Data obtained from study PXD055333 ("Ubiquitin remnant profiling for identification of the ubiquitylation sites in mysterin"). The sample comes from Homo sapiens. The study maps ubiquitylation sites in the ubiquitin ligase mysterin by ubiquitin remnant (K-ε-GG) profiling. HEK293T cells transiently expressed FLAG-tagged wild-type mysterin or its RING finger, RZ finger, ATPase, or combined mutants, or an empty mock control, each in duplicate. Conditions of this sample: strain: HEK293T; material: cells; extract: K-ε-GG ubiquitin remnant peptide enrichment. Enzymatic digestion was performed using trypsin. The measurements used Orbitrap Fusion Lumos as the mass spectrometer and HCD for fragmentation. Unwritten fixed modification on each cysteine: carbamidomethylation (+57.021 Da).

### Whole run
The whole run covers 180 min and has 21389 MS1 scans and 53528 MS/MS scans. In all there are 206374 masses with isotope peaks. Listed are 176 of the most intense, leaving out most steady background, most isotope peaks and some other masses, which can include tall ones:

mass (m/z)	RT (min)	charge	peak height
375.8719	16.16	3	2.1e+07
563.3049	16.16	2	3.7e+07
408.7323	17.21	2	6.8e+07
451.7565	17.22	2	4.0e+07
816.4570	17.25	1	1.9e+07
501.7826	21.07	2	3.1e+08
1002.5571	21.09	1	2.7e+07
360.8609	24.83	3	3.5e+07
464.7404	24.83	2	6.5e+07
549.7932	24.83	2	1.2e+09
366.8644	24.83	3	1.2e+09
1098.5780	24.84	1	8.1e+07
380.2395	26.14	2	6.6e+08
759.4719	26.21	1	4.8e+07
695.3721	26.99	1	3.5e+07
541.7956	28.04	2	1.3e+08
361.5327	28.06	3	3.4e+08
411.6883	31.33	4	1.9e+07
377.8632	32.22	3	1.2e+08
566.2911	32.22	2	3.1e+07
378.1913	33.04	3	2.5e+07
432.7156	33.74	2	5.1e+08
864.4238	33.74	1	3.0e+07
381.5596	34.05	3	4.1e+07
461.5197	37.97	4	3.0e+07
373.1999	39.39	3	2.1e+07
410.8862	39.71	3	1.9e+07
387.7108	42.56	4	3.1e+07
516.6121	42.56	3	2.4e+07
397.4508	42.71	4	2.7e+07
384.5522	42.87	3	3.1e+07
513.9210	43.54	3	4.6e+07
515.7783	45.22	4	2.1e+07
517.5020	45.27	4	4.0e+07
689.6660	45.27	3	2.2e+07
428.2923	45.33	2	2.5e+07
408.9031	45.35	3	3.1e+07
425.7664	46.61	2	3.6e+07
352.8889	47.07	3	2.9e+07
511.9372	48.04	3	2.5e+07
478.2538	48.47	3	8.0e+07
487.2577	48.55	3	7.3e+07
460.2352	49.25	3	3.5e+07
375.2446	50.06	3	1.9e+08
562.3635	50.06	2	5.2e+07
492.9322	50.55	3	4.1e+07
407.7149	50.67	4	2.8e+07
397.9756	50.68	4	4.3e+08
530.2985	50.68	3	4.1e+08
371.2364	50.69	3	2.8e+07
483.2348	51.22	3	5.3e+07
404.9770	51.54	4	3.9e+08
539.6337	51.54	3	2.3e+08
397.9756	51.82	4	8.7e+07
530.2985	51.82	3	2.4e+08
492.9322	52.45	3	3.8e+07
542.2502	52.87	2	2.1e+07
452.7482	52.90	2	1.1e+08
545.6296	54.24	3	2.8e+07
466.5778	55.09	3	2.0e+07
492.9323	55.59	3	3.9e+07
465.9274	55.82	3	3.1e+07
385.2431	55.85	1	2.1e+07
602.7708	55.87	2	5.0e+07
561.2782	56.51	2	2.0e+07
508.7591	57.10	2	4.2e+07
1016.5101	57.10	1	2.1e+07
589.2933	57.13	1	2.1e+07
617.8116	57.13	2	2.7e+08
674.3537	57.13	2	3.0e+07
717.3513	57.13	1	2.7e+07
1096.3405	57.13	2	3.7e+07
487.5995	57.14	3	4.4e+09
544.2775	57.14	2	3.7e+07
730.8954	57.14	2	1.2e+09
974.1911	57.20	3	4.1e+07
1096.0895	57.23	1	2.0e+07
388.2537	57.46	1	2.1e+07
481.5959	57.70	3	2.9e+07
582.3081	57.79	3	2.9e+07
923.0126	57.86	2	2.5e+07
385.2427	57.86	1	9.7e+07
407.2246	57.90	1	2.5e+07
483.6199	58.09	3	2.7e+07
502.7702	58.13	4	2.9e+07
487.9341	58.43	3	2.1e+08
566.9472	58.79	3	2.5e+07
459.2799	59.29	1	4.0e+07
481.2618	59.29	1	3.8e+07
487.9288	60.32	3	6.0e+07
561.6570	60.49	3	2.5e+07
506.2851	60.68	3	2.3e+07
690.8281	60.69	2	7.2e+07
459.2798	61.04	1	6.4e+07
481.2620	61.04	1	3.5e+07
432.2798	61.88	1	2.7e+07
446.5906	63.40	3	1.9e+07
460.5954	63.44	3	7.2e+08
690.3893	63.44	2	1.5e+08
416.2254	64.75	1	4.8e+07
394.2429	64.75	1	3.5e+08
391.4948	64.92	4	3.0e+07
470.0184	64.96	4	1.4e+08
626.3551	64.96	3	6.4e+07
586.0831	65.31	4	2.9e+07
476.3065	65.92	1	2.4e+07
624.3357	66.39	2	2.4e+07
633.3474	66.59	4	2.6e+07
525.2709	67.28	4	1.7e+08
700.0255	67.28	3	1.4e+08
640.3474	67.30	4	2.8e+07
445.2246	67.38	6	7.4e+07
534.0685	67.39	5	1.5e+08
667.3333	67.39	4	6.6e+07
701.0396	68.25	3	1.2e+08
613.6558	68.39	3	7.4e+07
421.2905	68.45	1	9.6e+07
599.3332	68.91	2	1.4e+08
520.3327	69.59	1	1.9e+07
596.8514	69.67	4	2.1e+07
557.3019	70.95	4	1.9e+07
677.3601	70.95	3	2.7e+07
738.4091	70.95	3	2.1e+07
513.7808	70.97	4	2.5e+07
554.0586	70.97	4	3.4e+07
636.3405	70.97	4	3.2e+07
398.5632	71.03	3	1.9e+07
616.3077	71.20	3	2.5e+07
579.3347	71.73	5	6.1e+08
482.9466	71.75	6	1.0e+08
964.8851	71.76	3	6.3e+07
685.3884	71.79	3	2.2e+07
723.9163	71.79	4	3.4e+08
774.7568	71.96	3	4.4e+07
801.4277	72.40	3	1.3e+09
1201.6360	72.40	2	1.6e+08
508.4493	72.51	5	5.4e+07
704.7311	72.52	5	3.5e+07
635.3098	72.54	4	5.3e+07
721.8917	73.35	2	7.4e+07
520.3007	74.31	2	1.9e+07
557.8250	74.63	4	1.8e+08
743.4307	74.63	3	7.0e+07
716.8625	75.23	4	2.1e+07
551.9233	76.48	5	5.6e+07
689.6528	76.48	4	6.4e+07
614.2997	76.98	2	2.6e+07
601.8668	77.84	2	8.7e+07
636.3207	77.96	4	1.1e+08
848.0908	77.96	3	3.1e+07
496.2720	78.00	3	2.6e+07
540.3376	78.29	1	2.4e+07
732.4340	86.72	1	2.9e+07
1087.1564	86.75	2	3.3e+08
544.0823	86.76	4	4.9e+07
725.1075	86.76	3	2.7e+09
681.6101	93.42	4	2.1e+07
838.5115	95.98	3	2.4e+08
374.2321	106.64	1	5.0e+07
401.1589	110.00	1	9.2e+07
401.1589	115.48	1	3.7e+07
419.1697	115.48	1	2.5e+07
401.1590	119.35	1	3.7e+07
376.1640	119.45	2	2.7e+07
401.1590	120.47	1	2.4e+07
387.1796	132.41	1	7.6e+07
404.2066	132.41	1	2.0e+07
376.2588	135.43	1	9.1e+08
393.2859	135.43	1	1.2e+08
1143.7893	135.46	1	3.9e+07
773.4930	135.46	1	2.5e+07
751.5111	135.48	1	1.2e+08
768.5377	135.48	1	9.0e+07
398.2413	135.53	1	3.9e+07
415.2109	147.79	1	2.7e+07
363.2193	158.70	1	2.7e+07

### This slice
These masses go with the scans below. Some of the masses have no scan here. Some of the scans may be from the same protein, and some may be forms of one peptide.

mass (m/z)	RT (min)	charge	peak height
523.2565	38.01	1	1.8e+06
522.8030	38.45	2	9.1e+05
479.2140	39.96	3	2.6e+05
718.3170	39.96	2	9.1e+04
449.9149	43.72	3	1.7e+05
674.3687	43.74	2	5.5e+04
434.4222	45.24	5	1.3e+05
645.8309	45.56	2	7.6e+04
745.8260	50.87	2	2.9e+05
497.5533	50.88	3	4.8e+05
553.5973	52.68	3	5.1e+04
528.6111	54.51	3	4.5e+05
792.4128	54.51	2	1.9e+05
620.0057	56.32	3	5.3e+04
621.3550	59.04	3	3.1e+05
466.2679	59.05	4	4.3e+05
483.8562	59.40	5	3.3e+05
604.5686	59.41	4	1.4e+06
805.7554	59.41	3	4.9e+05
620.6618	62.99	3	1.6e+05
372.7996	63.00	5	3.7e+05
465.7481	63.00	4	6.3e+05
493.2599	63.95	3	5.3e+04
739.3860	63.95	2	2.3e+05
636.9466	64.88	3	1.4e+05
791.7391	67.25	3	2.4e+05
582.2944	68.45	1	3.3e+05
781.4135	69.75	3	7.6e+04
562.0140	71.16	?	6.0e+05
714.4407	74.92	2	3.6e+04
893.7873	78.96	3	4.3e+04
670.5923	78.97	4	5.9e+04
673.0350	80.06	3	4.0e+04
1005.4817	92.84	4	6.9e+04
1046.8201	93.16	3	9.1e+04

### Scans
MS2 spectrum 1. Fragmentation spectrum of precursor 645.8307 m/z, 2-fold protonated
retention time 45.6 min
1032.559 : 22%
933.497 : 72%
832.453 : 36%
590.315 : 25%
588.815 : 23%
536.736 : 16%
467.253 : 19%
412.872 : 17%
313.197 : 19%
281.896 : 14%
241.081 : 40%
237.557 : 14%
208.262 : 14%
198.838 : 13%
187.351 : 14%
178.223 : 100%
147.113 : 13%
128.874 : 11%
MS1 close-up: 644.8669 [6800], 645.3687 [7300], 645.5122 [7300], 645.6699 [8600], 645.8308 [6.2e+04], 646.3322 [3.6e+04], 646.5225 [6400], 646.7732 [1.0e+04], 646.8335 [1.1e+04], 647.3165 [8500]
ID: (ac)-SEVTK(gg)NSLEK - 99%
Protein: Interferon-induced protein with tetratricopeptide repeats 3 (IFIT3, O14879)
Assigned peaks: 147.11 -> y1, 241.08 -> b2-H2O, 467.25 -> y7^2, 590.32 -> y5, 832.45 -> y6, 933.50 -> y7, 1032.56 -> y8

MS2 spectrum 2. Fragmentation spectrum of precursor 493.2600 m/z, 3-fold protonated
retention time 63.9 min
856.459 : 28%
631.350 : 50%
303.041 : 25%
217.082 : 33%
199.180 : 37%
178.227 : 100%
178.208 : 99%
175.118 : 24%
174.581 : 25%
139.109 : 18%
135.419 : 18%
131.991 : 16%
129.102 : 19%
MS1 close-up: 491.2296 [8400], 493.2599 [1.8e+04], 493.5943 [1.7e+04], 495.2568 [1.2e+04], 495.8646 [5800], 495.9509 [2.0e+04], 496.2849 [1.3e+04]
ID: TDEFLQLDVK(gg)R - 90%
Protein: Kelch-like protein 7 (KLHL7, Q8IXQ5)
Assigned peaks: 175.12 -> y1, 217.08 -> b2, 631.35 -> y4

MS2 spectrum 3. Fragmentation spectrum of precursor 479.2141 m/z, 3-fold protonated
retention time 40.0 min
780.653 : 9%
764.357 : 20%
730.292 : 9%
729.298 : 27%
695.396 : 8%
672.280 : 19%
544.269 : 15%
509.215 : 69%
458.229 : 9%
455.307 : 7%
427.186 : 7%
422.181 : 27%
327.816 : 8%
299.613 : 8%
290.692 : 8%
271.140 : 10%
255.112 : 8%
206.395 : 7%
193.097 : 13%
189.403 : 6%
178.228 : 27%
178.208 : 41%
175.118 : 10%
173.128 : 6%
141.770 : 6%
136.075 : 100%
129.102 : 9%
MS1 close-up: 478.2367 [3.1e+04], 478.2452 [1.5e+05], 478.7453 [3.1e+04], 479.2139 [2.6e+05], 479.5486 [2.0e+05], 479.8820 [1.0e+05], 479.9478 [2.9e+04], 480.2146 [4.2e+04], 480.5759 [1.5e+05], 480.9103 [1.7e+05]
ID: SK(gg)DVYGYSSCR - 99%
Protein: Coiled-coil domain-containing protein 71L (CCDC71L, Q8N9Z2)
Assigned peaks: 136.08 -> Y immonium, 175.12 -> y1, 255.11 -> y4^2, 422.18 -> y3, 427.19 -> b3-H2O, 509.22 -> y4, 544.27 -> b4, 672.28 -> y5, 729.30 -> y6, 764.36 -> b6

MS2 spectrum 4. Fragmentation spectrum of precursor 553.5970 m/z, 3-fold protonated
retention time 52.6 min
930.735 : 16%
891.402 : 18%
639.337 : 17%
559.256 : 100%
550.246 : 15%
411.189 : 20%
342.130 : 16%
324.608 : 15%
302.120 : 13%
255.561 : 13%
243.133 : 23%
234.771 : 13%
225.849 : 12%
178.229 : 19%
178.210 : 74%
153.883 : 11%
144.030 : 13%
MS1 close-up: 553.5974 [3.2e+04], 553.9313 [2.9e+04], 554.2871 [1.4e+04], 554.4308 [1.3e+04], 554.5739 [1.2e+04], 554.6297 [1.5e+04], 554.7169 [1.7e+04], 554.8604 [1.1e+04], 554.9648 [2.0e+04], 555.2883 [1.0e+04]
ID: EGLELPEDEEEK(gg)K - 65% / EGLELPEDEEEKK(gg) - 25%
Positional isomers that this scan does not fully resolve.
Protein: Heat shock protein HSP 90-beta (HSP90AB1, P08238) (or a close relative)
Assigned peaks (best match): 243.13 -> internal LE, 342.13 -> internal PED, 411.19 -> b4-H2O, 550.25 -> y8-H2O^2, 559.26 -> y8^2, 639.34 -> b6, 891.40 -> y6

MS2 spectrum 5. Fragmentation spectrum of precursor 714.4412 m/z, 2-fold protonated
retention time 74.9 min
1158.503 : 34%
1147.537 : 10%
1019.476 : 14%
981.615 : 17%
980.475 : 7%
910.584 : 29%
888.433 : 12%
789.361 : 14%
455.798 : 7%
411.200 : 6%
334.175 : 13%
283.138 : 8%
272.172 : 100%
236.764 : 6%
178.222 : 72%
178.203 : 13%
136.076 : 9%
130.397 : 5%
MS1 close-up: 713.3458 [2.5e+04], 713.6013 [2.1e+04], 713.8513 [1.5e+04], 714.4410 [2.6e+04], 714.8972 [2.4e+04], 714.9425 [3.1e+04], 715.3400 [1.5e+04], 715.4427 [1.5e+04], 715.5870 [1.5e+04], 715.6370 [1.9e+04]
ID: AVYIAPLK(gg)ALVR - 90%
Protein: Activating signal cointegrator 1 complex subunit 3 (ASCC3, Q8N3C0)
Assigned peaks: 136.08 -> Y immonium, 334.18 -> b3, 455.80 -> y7^2, 910.58 -> y7, 981.62 -> y8

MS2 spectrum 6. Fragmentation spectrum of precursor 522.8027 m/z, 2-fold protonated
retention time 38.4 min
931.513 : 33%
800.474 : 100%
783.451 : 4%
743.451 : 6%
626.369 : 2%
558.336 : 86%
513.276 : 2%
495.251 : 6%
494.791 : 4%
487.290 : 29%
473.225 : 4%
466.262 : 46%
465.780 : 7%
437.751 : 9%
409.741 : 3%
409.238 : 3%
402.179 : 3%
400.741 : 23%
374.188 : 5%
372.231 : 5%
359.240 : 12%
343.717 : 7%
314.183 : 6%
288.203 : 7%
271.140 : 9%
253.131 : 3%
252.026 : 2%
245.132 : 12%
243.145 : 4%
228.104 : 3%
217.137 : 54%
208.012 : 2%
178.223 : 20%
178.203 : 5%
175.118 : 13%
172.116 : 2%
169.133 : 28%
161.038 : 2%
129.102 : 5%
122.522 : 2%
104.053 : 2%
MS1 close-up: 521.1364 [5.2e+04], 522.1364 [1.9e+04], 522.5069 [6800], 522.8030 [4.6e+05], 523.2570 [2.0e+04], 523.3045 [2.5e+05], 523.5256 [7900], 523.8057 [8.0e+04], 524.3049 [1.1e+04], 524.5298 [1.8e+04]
ID: IMK(gg)AQALR - 99%
Protein: Heat shock protein HSP 90-beta (HSP90AB1, P08238) (or a close relative)
Assigned peaks: 104.05 -> M immonium, 175.12 -> y1, 217.14 -> a2, 245.13 -> b2, 271.14 -> internal AQA, 288.20 -> y2, 314.18 -> internal K(gg)A, 359.24 -> y3, 374.19 -> internal MK(gg), 400.74 -> y6^2, 466.26 -> y7^2, 513.28 -> internal K(gg)AQA, 558.34 -> y5, 783.45 -> y6-NH3, 800.47 -> y6, 931.51 -> y7

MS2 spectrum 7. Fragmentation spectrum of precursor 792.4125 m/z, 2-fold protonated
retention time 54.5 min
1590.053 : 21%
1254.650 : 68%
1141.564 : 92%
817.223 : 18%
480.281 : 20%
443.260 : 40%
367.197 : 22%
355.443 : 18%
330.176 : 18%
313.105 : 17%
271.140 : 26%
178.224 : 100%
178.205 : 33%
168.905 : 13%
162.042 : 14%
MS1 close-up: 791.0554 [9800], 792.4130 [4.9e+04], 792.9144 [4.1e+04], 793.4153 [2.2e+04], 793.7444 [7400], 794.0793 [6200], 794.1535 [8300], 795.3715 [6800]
ID: SK(gg)LSQNNFALGYK - 90%
Protein: Non-selective voltage-gated ion channel VDAC3 (VDAC3, Q9Y277)
Assigned peaks: 330.18 -> b2, 367.20 -> y3, 443.26 -> b3, 480.28 -> y4, 1141.56 -> y10, 1254.65 -> y11

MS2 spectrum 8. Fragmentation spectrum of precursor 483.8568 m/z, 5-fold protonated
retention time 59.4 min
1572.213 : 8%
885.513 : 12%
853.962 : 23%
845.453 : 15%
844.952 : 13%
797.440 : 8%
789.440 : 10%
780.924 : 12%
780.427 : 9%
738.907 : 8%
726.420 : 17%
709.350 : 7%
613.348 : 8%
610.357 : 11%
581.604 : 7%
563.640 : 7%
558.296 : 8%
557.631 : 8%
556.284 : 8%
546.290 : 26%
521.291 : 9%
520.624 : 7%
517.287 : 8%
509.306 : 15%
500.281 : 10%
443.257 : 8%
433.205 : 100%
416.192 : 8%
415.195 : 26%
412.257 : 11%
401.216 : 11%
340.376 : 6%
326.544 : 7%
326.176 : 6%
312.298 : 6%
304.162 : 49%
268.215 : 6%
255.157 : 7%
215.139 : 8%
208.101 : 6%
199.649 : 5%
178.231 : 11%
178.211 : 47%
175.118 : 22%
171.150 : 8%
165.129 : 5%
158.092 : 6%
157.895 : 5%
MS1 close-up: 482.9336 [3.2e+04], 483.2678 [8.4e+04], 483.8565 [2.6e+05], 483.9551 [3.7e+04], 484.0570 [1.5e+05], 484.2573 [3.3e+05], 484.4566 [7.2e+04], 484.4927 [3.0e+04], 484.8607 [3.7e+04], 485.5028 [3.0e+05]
ID: GTK(gg)VILHLKEDQTEYLEER - 98%
Protein: Heat shock protein HSP 90-beta (HSP90AB1, P08238) (or a close relative)
Assigned peaks: 158.09 -> y1-NH3, 175.12 -> y1, 208.10 -> y3-H2O^2, 304.16 -> y2, 401.22 -> b3, 415.20 -> y3-H2O, 433.21 -> y3, 500.28 -> b4, 546.29 -> y4, 709.35 -> y5, 738.91 -> b12^2, 780.43 -> b13-H2O^2, 780.92 -> b13-NH3^2, 789.44 -> b13^2, 844.95 -> b14-H2O^2, 845.45 -> b14-NH3^2, 853.96 -> b14^2

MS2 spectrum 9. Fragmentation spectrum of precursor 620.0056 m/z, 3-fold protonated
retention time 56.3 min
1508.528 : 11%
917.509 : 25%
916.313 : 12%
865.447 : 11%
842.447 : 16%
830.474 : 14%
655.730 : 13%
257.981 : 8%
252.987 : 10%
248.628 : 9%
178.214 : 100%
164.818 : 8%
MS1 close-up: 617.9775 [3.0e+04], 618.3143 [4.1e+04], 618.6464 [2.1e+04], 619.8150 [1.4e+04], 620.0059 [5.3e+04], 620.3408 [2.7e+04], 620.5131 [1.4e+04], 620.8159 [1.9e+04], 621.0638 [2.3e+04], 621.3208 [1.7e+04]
ID: K(gg)LTQEQVSDSQVLIR - 60% / none of these - 40%
Protein: ER membrane protein complex subunit 3 (EMC3, Q9P0I2), if the peptide is right
Assigned peaks: 830.47 -> y7, 842.45 -> b6, 917.51 -> y8

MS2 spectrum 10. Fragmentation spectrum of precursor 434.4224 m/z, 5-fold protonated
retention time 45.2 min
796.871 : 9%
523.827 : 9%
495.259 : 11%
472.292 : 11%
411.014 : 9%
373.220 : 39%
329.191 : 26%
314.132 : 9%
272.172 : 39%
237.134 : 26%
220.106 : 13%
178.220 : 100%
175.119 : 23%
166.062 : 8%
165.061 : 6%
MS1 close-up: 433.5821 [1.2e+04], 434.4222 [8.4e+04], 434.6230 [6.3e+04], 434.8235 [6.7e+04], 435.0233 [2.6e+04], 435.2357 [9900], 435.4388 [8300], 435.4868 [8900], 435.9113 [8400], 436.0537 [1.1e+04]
ID: VHFGFHK(gg)GKPESCAVTPR - 45% / VHFGFHKGK(gg)PESCAVTPR - 40%
Positional isomers that this scan does not fully resolve.
Protein: Activating signal cointegrator 1 complex subunit 3 (ASCC3, Q8N3C0)
Assigned peaks (best match): 175.12 -> y1, 237.13 -> b2, 272.17 -> y2, 314.13 -> internal PES, 373.22 -> y3, 472.29 -> y4

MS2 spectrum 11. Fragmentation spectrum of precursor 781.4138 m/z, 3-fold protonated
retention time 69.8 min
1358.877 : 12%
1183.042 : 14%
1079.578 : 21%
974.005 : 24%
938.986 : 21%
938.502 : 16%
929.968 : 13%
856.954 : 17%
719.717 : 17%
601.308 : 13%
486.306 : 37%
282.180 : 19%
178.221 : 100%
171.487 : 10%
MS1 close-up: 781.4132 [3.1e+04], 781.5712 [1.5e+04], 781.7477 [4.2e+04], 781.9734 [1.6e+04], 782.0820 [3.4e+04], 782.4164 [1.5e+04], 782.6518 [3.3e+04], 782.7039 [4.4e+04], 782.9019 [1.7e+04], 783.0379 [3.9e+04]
ID: ANPLAYGISHK(gg)AYQIDPTLR - 60% / none of these - 40%
Protein: Activating signal cointegrator 1 complex subunit 3 (ASCC3, Q8N3C0), if the peptide is right
Assigned peaks: 282.18 -> internal PLA, 486.31 -> y4, 719.72 -> y18^3, 856.95 -> y14^2, 929.97 -> y15-NH3^2, 938.50 -> y15^2, 974.01 -> y16^2

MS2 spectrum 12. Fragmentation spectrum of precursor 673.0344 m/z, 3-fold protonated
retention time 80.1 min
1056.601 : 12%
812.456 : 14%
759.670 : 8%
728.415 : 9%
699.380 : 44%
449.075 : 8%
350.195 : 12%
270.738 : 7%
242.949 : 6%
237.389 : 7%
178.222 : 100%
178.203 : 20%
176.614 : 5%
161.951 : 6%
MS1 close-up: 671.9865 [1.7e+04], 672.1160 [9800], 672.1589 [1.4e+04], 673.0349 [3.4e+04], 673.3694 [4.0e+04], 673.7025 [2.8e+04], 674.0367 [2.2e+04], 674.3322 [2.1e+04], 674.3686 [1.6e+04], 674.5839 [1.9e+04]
ID: TSAFIAGAK(gg)MILPEGIQR - 60% / none of these - 40%
Protein: Activating signal cointegrator 1 complex subunit 3 (ASCC3, Q8N3C0), if the peptide is right
Assigned peaks: 350.20 -> y6^2, 699.38 -> y6, 812.46 -> y7, 1056.60 -> y9

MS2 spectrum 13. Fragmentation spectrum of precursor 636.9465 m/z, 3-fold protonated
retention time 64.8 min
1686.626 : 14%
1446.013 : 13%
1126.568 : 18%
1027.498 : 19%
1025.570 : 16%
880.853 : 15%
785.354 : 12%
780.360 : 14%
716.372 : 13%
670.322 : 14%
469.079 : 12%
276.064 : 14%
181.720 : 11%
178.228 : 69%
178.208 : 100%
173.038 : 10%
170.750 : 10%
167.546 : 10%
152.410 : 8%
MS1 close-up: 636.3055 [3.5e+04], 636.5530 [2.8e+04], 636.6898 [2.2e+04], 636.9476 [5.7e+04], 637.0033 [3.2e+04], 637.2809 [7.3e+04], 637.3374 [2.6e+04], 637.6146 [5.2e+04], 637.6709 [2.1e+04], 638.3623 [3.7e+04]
ID: MDCYNVVK(gg)DSWYSK - 90%
Protein: Kelch-like protein 7 (KLHL7, Q8IXQ5)
Assigned peaks: 670.32 -> y5, 785.35 -> y6, 1027.50 -> y7, 1126.57 -> y8

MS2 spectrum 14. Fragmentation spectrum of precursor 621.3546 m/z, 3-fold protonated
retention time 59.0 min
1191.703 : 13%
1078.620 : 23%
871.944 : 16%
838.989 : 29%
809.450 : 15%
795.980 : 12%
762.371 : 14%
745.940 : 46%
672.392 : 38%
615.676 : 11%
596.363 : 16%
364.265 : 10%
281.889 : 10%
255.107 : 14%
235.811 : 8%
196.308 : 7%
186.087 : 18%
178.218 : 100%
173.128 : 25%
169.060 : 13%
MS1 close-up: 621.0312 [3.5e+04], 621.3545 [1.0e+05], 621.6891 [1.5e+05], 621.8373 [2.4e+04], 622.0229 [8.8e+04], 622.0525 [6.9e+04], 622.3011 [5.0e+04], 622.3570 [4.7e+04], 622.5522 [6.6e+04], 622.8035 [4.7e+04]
ID: GQSVGK(gg)LGVLHPDVITK - 90%
Protein: Phenylalanine--tRNA ligase beta subunit (FARSB, Q9NSD9)
Assigned peaks: 169.06 -> b2-NH3, 186.09 -> b2, 255.11 -> b3-H2O, 596.36 -> y11^2, 615.68 -> precursor-NH3^3, 672.39 -> y6, 745.94 -> y13^2, 809.45 -> y7, 838.99 -> y15^2, 1078.62 -> y10, 1191.70 -> y11

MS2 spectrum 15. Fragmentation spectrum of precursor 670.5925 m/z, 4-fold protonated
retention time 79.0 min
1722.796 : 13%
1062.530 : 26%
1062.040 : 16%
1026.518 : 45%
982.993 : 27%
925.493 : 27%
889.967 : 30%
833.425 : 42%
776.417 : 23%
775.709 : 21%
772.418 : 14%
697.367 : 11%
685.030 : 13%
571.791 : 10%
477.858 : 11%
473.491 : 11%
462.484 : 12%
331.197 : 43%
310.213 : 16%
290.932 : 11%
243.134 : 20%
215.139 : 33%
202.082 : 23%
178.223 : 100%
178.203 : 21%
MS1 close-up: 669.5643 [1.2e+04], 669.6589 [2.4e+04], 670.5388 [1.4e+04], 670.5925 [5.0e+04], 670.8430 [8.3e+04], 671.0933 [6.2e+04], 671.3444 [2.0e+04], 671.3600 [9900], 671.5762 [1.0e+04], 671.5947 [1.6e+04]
ID: ELISNASDALDK(gg)IRYESLTDPSK - 90%
Protein: Heat shock protein HSP 90-beta (HSP90AB1, P08238) (or a close relative)
Assigned peaks: 202.08 -> internal SN, 215.14 -> a2, 243.13 -> b2, 331.20 -> y3, 833.43 -> y13^2, 889.97 -> y14^2, 925.49 -> y15^2, 982.99 -> y16^2, 1026.52 -> y17^2, 1062.04 -> y18^2

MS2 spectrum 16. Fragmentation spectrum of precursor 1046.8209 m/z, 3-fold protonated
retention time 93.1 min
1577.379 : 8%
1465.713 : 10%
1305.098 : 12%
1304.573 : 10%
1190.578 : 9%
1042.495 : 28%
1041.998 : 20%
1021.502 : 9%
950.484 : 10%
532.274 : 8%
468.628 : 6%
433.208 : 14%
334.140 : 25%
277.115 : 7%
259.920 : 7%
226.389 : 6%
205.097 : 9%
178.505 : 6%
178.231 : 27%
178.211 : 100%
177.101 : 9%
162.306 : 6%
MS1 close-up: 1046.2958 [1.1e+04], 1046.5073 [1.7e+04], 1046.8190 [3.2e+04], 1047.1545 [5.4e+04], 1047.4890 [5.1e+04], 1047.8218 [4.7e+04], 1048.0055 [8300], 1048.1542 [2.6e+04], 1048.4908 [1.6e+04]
ID: GFEVVYMTEPIDEYCVQQLK(gg)EFDGK - 90%
Protein: Heat shock protein HSP 90-beta (HSP90AB1, P08238) (or a close relative)
Assigned peaks: 177.10 -> a2, 205.10 -> b2, 334.14 -> b3, 433.21 -> b4, 532.27 -> b5, 1042.00 -> y16^2, 1042.50 -> y16^2 iso1, 1465.71 -> y11

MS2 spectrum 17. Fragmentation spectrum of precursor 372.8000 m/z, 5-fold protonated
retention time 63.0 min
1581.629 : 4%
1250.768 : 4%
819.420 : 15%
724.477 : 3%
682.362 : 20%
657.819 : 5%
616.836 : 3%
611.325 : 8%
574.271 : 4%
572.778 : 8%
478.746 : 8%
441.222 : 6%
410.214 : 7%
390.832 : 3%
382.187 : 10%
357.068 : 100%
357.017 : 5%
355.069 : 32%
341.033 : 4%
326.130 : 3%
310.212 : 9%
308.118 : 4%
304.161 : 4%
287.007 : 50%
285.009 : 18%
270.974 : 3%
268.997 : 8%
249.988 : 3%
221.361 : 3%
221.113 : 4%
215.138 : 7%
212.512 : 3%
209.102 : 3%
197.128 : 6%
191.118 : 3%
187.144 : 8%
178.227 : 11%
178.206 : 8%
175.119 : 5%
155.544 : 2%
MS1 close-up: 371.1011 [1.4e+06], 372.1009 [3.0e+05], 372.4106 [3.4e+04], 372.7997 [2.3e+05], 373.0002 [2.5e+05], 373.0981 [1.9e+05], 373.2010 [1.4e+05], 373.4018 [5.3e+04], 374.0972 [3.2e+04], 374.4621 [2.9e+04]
ID: LTLAFGIGMHHAGLHER - 99%
Protein: Activating signal cointegrator 1 complex subunit 3 (ASCC3, Q8N3C0)
Assigned peaks: 175.12 -> y1, 187.14 -> a2, 197.13 -> b2-H2O, 215.14 -> b2, 221.11 -> y3^2, 304.16 -> y2, 310.21 -> b3-H2O, 326.13 -> internal GMH, 382.19 -> y10^3, 410.21 -> y7^2, 441.22 -> y3, 478.75 -> y8^2, 572.78 -> y10^2, 611.33 -> y5, 657.82 -> y12^2, 682.36 -> y6, 819.42 -> y7

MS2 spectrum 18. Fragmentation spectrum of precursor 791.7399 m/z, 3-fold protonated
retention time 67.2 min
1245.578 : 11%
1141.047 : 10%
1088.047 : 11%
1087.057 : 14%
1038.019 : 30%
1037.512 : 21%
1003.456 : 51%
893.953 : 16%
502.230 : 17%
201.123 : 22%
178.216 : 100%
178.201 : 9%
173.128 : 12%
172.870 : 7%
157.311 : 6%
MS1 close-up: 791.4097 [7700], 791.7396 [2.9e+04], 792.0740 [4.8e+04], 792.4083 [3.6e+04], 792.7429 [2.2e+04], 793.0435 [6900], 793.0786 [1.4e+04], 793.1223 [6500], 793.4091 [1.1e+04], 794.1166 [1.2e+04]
ID: SLVSVTK(gg)EGLELPEDEEEKK - 90%
Protein: Heat shock protein HSP 90-beta (HSP90AB1, P08238) (or a close relative)
Assigned peaks: 173.13 -> a2, 201.12 -> b2, 502.23 -> y8^2, 893.95 -> y14^2, 1003.46 -> y8, 1037.51 -> y17^2, 1038.02 -> y17^2 iso1, 1087.06 -> y18^2, 1245.58 -> y10

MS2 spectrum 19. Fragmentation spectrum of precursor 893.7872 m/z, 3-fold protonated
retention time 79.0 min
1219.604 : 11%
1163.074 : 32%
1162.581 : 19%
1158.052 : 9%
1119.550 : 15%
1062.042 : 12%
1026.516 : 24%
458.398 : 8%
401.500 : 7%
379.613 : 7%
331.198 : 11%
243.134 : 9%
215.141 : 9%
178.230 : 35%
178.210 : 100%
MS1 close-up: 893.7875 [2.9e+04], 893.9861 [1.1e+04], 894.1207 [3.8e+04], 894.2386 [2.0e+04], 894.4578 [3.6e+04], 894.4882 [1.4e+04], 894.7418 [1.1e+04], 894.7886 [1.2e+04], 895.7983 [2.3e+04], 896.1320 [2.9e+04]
The same neutral mass as scan 15, in a different charge state and at about the same time. Recurring here: that scan's b2, y3, y17^2 and y18^2.
ID: ELISNASDALDK(gg)IRYESLTDPSK - 60% / none of these - 40%
Protein: Heat shock protein HSP 90-beta (HSP90AB1, P08238) (or a close relative), if the peptide is right
Assigned peaks: 215.14 -> a2, 243.13 -> b2, 331.20 -> y3, 1026.52 -> y17^2, 1062.04 -> y18^2, 1162.58 -> y20^2, 1163.07 -> y20^2 iso1

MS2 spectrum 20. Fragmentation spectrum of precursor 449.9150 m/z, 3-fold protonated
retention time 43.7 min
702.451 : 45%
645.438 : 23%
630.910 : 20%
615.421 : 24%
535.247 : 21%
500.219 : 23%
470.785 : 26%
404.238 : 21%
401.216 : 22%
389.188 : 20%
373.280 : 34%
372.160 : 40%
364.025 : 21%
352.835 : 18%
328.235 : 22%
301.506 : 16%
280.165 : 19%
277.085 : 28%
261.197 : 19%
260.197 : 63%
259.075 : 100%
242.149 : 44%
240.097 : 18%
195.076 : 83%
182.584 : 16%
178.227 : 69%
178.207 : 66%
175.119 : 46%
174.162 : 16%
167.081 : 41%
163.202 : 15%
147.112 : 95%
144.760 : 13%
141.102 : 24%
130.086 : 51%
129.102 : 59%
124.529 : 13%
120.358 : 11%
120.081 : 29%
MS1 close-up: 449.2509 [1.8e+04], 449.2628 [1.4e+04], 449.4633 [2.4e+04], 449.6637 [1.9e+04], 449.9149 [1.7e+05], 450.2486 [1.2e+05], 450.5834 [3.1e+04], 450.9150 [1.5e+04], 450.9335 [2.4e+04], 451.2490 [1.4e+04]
ID: EM(ox)LQQSK(gg)ILK - 99%
Protein: Heat shock protein HSP 90-beta (HSP90AB1, P08238) (or a close relative)
Assigned peaks: 129.10 -> y1-H2O, 130.09 -> y1-NH3, 147.11 -> y1, 259.08 -> b2-H2O, 260.20 -> y2, 277.09 -> b2, 372.16 -> b3-H2O, 373.28 -> y3, 389.19 -> internal M(ox)LQ, 470.79 -> y7-H2O^2, 500.22 -> b4-H2O, 615.42 -> y4, 702.45 -> y5

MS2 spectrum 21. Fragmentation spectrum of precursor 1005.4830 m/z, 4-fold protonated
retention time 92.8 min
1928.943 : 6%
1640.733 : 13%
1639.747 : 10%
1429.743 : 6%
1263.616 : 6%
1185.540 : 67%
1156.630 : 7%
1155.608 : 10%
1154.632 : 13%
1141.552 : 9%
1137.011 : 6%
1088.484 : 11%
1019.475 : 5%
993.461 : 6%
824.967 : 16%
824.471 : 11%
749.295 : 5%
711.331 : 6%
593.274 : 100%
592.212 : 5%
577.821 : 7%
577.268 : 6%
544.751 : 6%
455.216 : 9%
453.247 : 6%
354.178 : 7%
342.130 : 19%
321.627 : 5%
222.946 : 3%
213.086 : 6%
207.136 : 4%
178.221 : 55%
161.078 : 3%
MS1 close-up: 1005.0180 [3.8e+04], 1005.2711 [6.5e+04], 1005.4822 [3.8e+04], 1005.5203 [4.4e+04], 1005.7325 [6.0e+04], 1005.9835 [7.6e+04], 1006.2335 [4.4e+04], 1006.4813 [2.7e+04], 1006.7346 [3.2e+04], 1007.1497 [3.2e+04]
ID: MIK(gg)LGLGIDEDEVAAEEPNAAVPDEIPPLEGDEDASR - 60% / none of these - 40%
Protein: Heat shock protein HSP 90-beta (HSP90AB1, P08238), if the peptide is right
Assigned peaks: 213.09 -> internal PD, 342.13 -> internal PDE, 354.18 -> internal PNAA, 453.25 -> internal PNAAV, 455.22 -> internal PDEI, 544.75 -> y10^2, 577.27 -> y5, 593.27 -> y11^2, 749.30 -> y7, 1088.48 -> y10, 1185.54 -> y11, 1639.75 -> y15

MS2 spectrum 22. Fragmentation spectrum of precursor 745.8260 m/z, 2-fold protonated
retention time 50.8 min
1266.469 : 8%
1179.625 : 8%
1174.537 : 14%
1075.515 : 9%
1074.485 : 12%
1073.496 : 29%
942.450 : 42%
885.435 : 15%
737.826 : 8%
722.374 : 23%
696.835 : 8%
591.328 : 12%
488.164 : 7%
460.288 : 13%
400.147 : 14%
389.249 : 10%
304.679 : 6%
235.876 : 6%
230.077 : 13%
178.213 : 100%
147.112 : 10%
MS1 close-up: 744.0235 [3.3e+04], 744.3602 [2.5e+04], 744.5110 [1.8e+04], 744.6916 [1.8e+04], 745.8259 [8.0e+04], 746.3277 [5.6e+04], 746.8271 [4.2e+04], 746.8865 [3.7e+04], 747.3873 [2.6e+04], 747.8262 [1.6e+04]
ID: DNSTMGYMMAK(gg)K - 98%
Protein: Heat shock protein HSP 90-beta (HSP90AB1, P08238) (or a close relative)
Assigned peaks: 147.11 -> y1, 230.08 -> b2, 389.25 -> y2, 400.15 -> b4-H2O, 460.29 -> y3, 591.33 -> y4, 722.37 -> y5, 885.44 -> y6, 942.45 -> y7, 1073.50 -> y8, 1174.54 -> y9

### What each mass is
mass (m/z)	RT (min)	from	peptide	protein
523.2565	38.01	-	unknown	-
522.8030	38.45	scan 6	IMK(gg)AQALR	HSP90AB1 (or a close relative)
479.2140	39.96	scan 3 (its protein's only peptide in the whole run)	SK(gg)DVYGYSSCR	CCDC71L (rests on one peptide)
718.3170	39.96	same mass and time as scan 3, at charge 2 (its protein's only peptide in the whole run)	SK(gg)DVYGYSSCR	CCDC71L (rests on one peptide)
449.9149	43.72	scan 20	EM(ox)LQQSK(gg)ILK	HSP90AB1 (or a close relative)
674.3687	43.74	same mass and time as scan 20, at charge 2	EM(ox)LQQSK(gg)ILK	HSP90AB1 (or a close relative)
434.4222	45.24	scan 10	VHFGFHK(gg)GKPESCAVTPR (site uncertain)	ASCC3
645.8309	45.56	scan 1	(ac)-SEVTK(gg)NSLEK	IFIT3
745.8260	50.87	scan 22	DNSTMGYMMAK(gg)K	HSP90AB1 (or a close relative)
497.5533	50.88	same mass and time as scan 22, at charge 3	DNSTMGYMMAK(gg)K	HSP90AB1 (or a close relative)
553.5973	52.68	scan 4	EGLELPEDEEEK(gg)K (site uncertain)	HSP90AB1 (or a close relative)
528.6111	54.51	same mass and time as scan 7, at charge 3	SK(gg)LSQNNFALGYK	VDAC3
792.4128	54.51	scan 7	SK(gg)LSQNNFALGYK	VDAC3
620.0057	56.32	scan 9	K(gg)LTQEQVSDSQVLIR (uncertain)	EMC3, if the peptide is right
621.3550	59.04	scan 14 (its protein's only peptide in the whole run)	GQSVGK(gg)LGVLHPDVITK	FARSB (rests on one peptide)
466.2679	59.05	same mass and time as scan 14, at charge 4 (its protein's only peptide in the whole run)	GQSVGK(gg)LGVLHPDVITK	FARSB (rests on one peptide)
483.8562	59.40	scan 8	GTK(gg)VILHLKEDQTEYLEER	HSP90AB1 (or a close relative)
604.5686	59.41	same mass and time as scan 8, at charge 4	GTK(gg)VILHLKEDQTEYLEER	HSP90AB1 (or a close relative)
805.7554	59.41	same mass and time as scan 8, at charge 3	GTK(gg)VILHLKEDQTEYLEER	HSP90AB1 (or a close relative)
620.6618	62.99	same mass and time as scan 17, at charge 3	LTLAFGIGMHHAGLHER	ASCC3
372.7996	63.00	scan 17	LTLAFGIGMHHAGLHER	ASCC3
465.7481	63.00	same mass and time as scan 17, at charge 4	LTLAFGIGMHHAGLHER	ASCC3
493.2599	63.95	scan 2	TDEFLQLDVK(gg)R	KLHL7
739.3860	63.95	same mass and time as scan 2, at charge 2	TDEFLQLDVK(gg)R	KLHL7
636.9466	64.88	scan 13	MDCYNVVK(gg)DSWYSK	KLHL7
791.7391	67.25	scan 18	SLVSVTK(gg)EGLELPEDEEEKK	HSP90AB1 (or a close relative)
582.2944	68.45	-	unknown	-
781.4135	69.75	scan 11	ANPLAYGISHK(gg)AYQIDPTLR (uncertain)	ASCC3, if the peptide is right
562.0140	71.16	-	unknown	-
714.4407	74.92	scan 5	AVYIAPLK(gg)ALVR	ASCC3
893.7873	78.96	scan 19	ELISNASDALDK(gg)IRYESLTDPSK (uncertain)	HSP90AB1 (or a close relative), if the peptide is right
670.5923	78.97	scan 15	ELISNASDALDK(gg)IRYESLTDPSK	HSP90AB1 (or a close relative)
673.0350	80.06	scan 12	TSAFIAGAK(gg)MILPEGIQR (uncertain)	ASCC3, if the peptide is right
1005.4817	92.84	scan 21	MIK(gg)LGLGIDEDEVAAEEPNAAVPDEIPPLEGDEDASR (uncertain)	HSP90AB1, if the peptide is right
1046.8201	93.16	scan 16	GFEVVYMTEPIDEYCVQQLK(gg)EFDGK	HSP90AB1 (or a close relative)

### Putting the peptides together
- Scans 2 and 13: 2 peptides of Kelch-like protein 7 (KLHL7, Q8IXQ5). These scans cover residues 179-189 and 352-365 of its 586 residues.
- Scans 4, 6, 8, 15, 16, 18, 20 and 22: 8 peptides of Heat shock protein HSP 90-beta (HSP90AB1, P08238). These scans cover residues 42-64, 178-196, 393-402, 507-551 and 605-624 of its 724 residues. Each could also come from a close relative. Scans 19 and 21 may belong here too.
- Scans 5, 10 and 17: 3 peptides of Activating signal cointegrator 1 complex subunit 3 (ASCC3, Q8N3C0). These scans cover residues 1375-1386, 1610-1626 and 2089-2106 of its 2202 residues. Scans 11 and 12 may belong here too.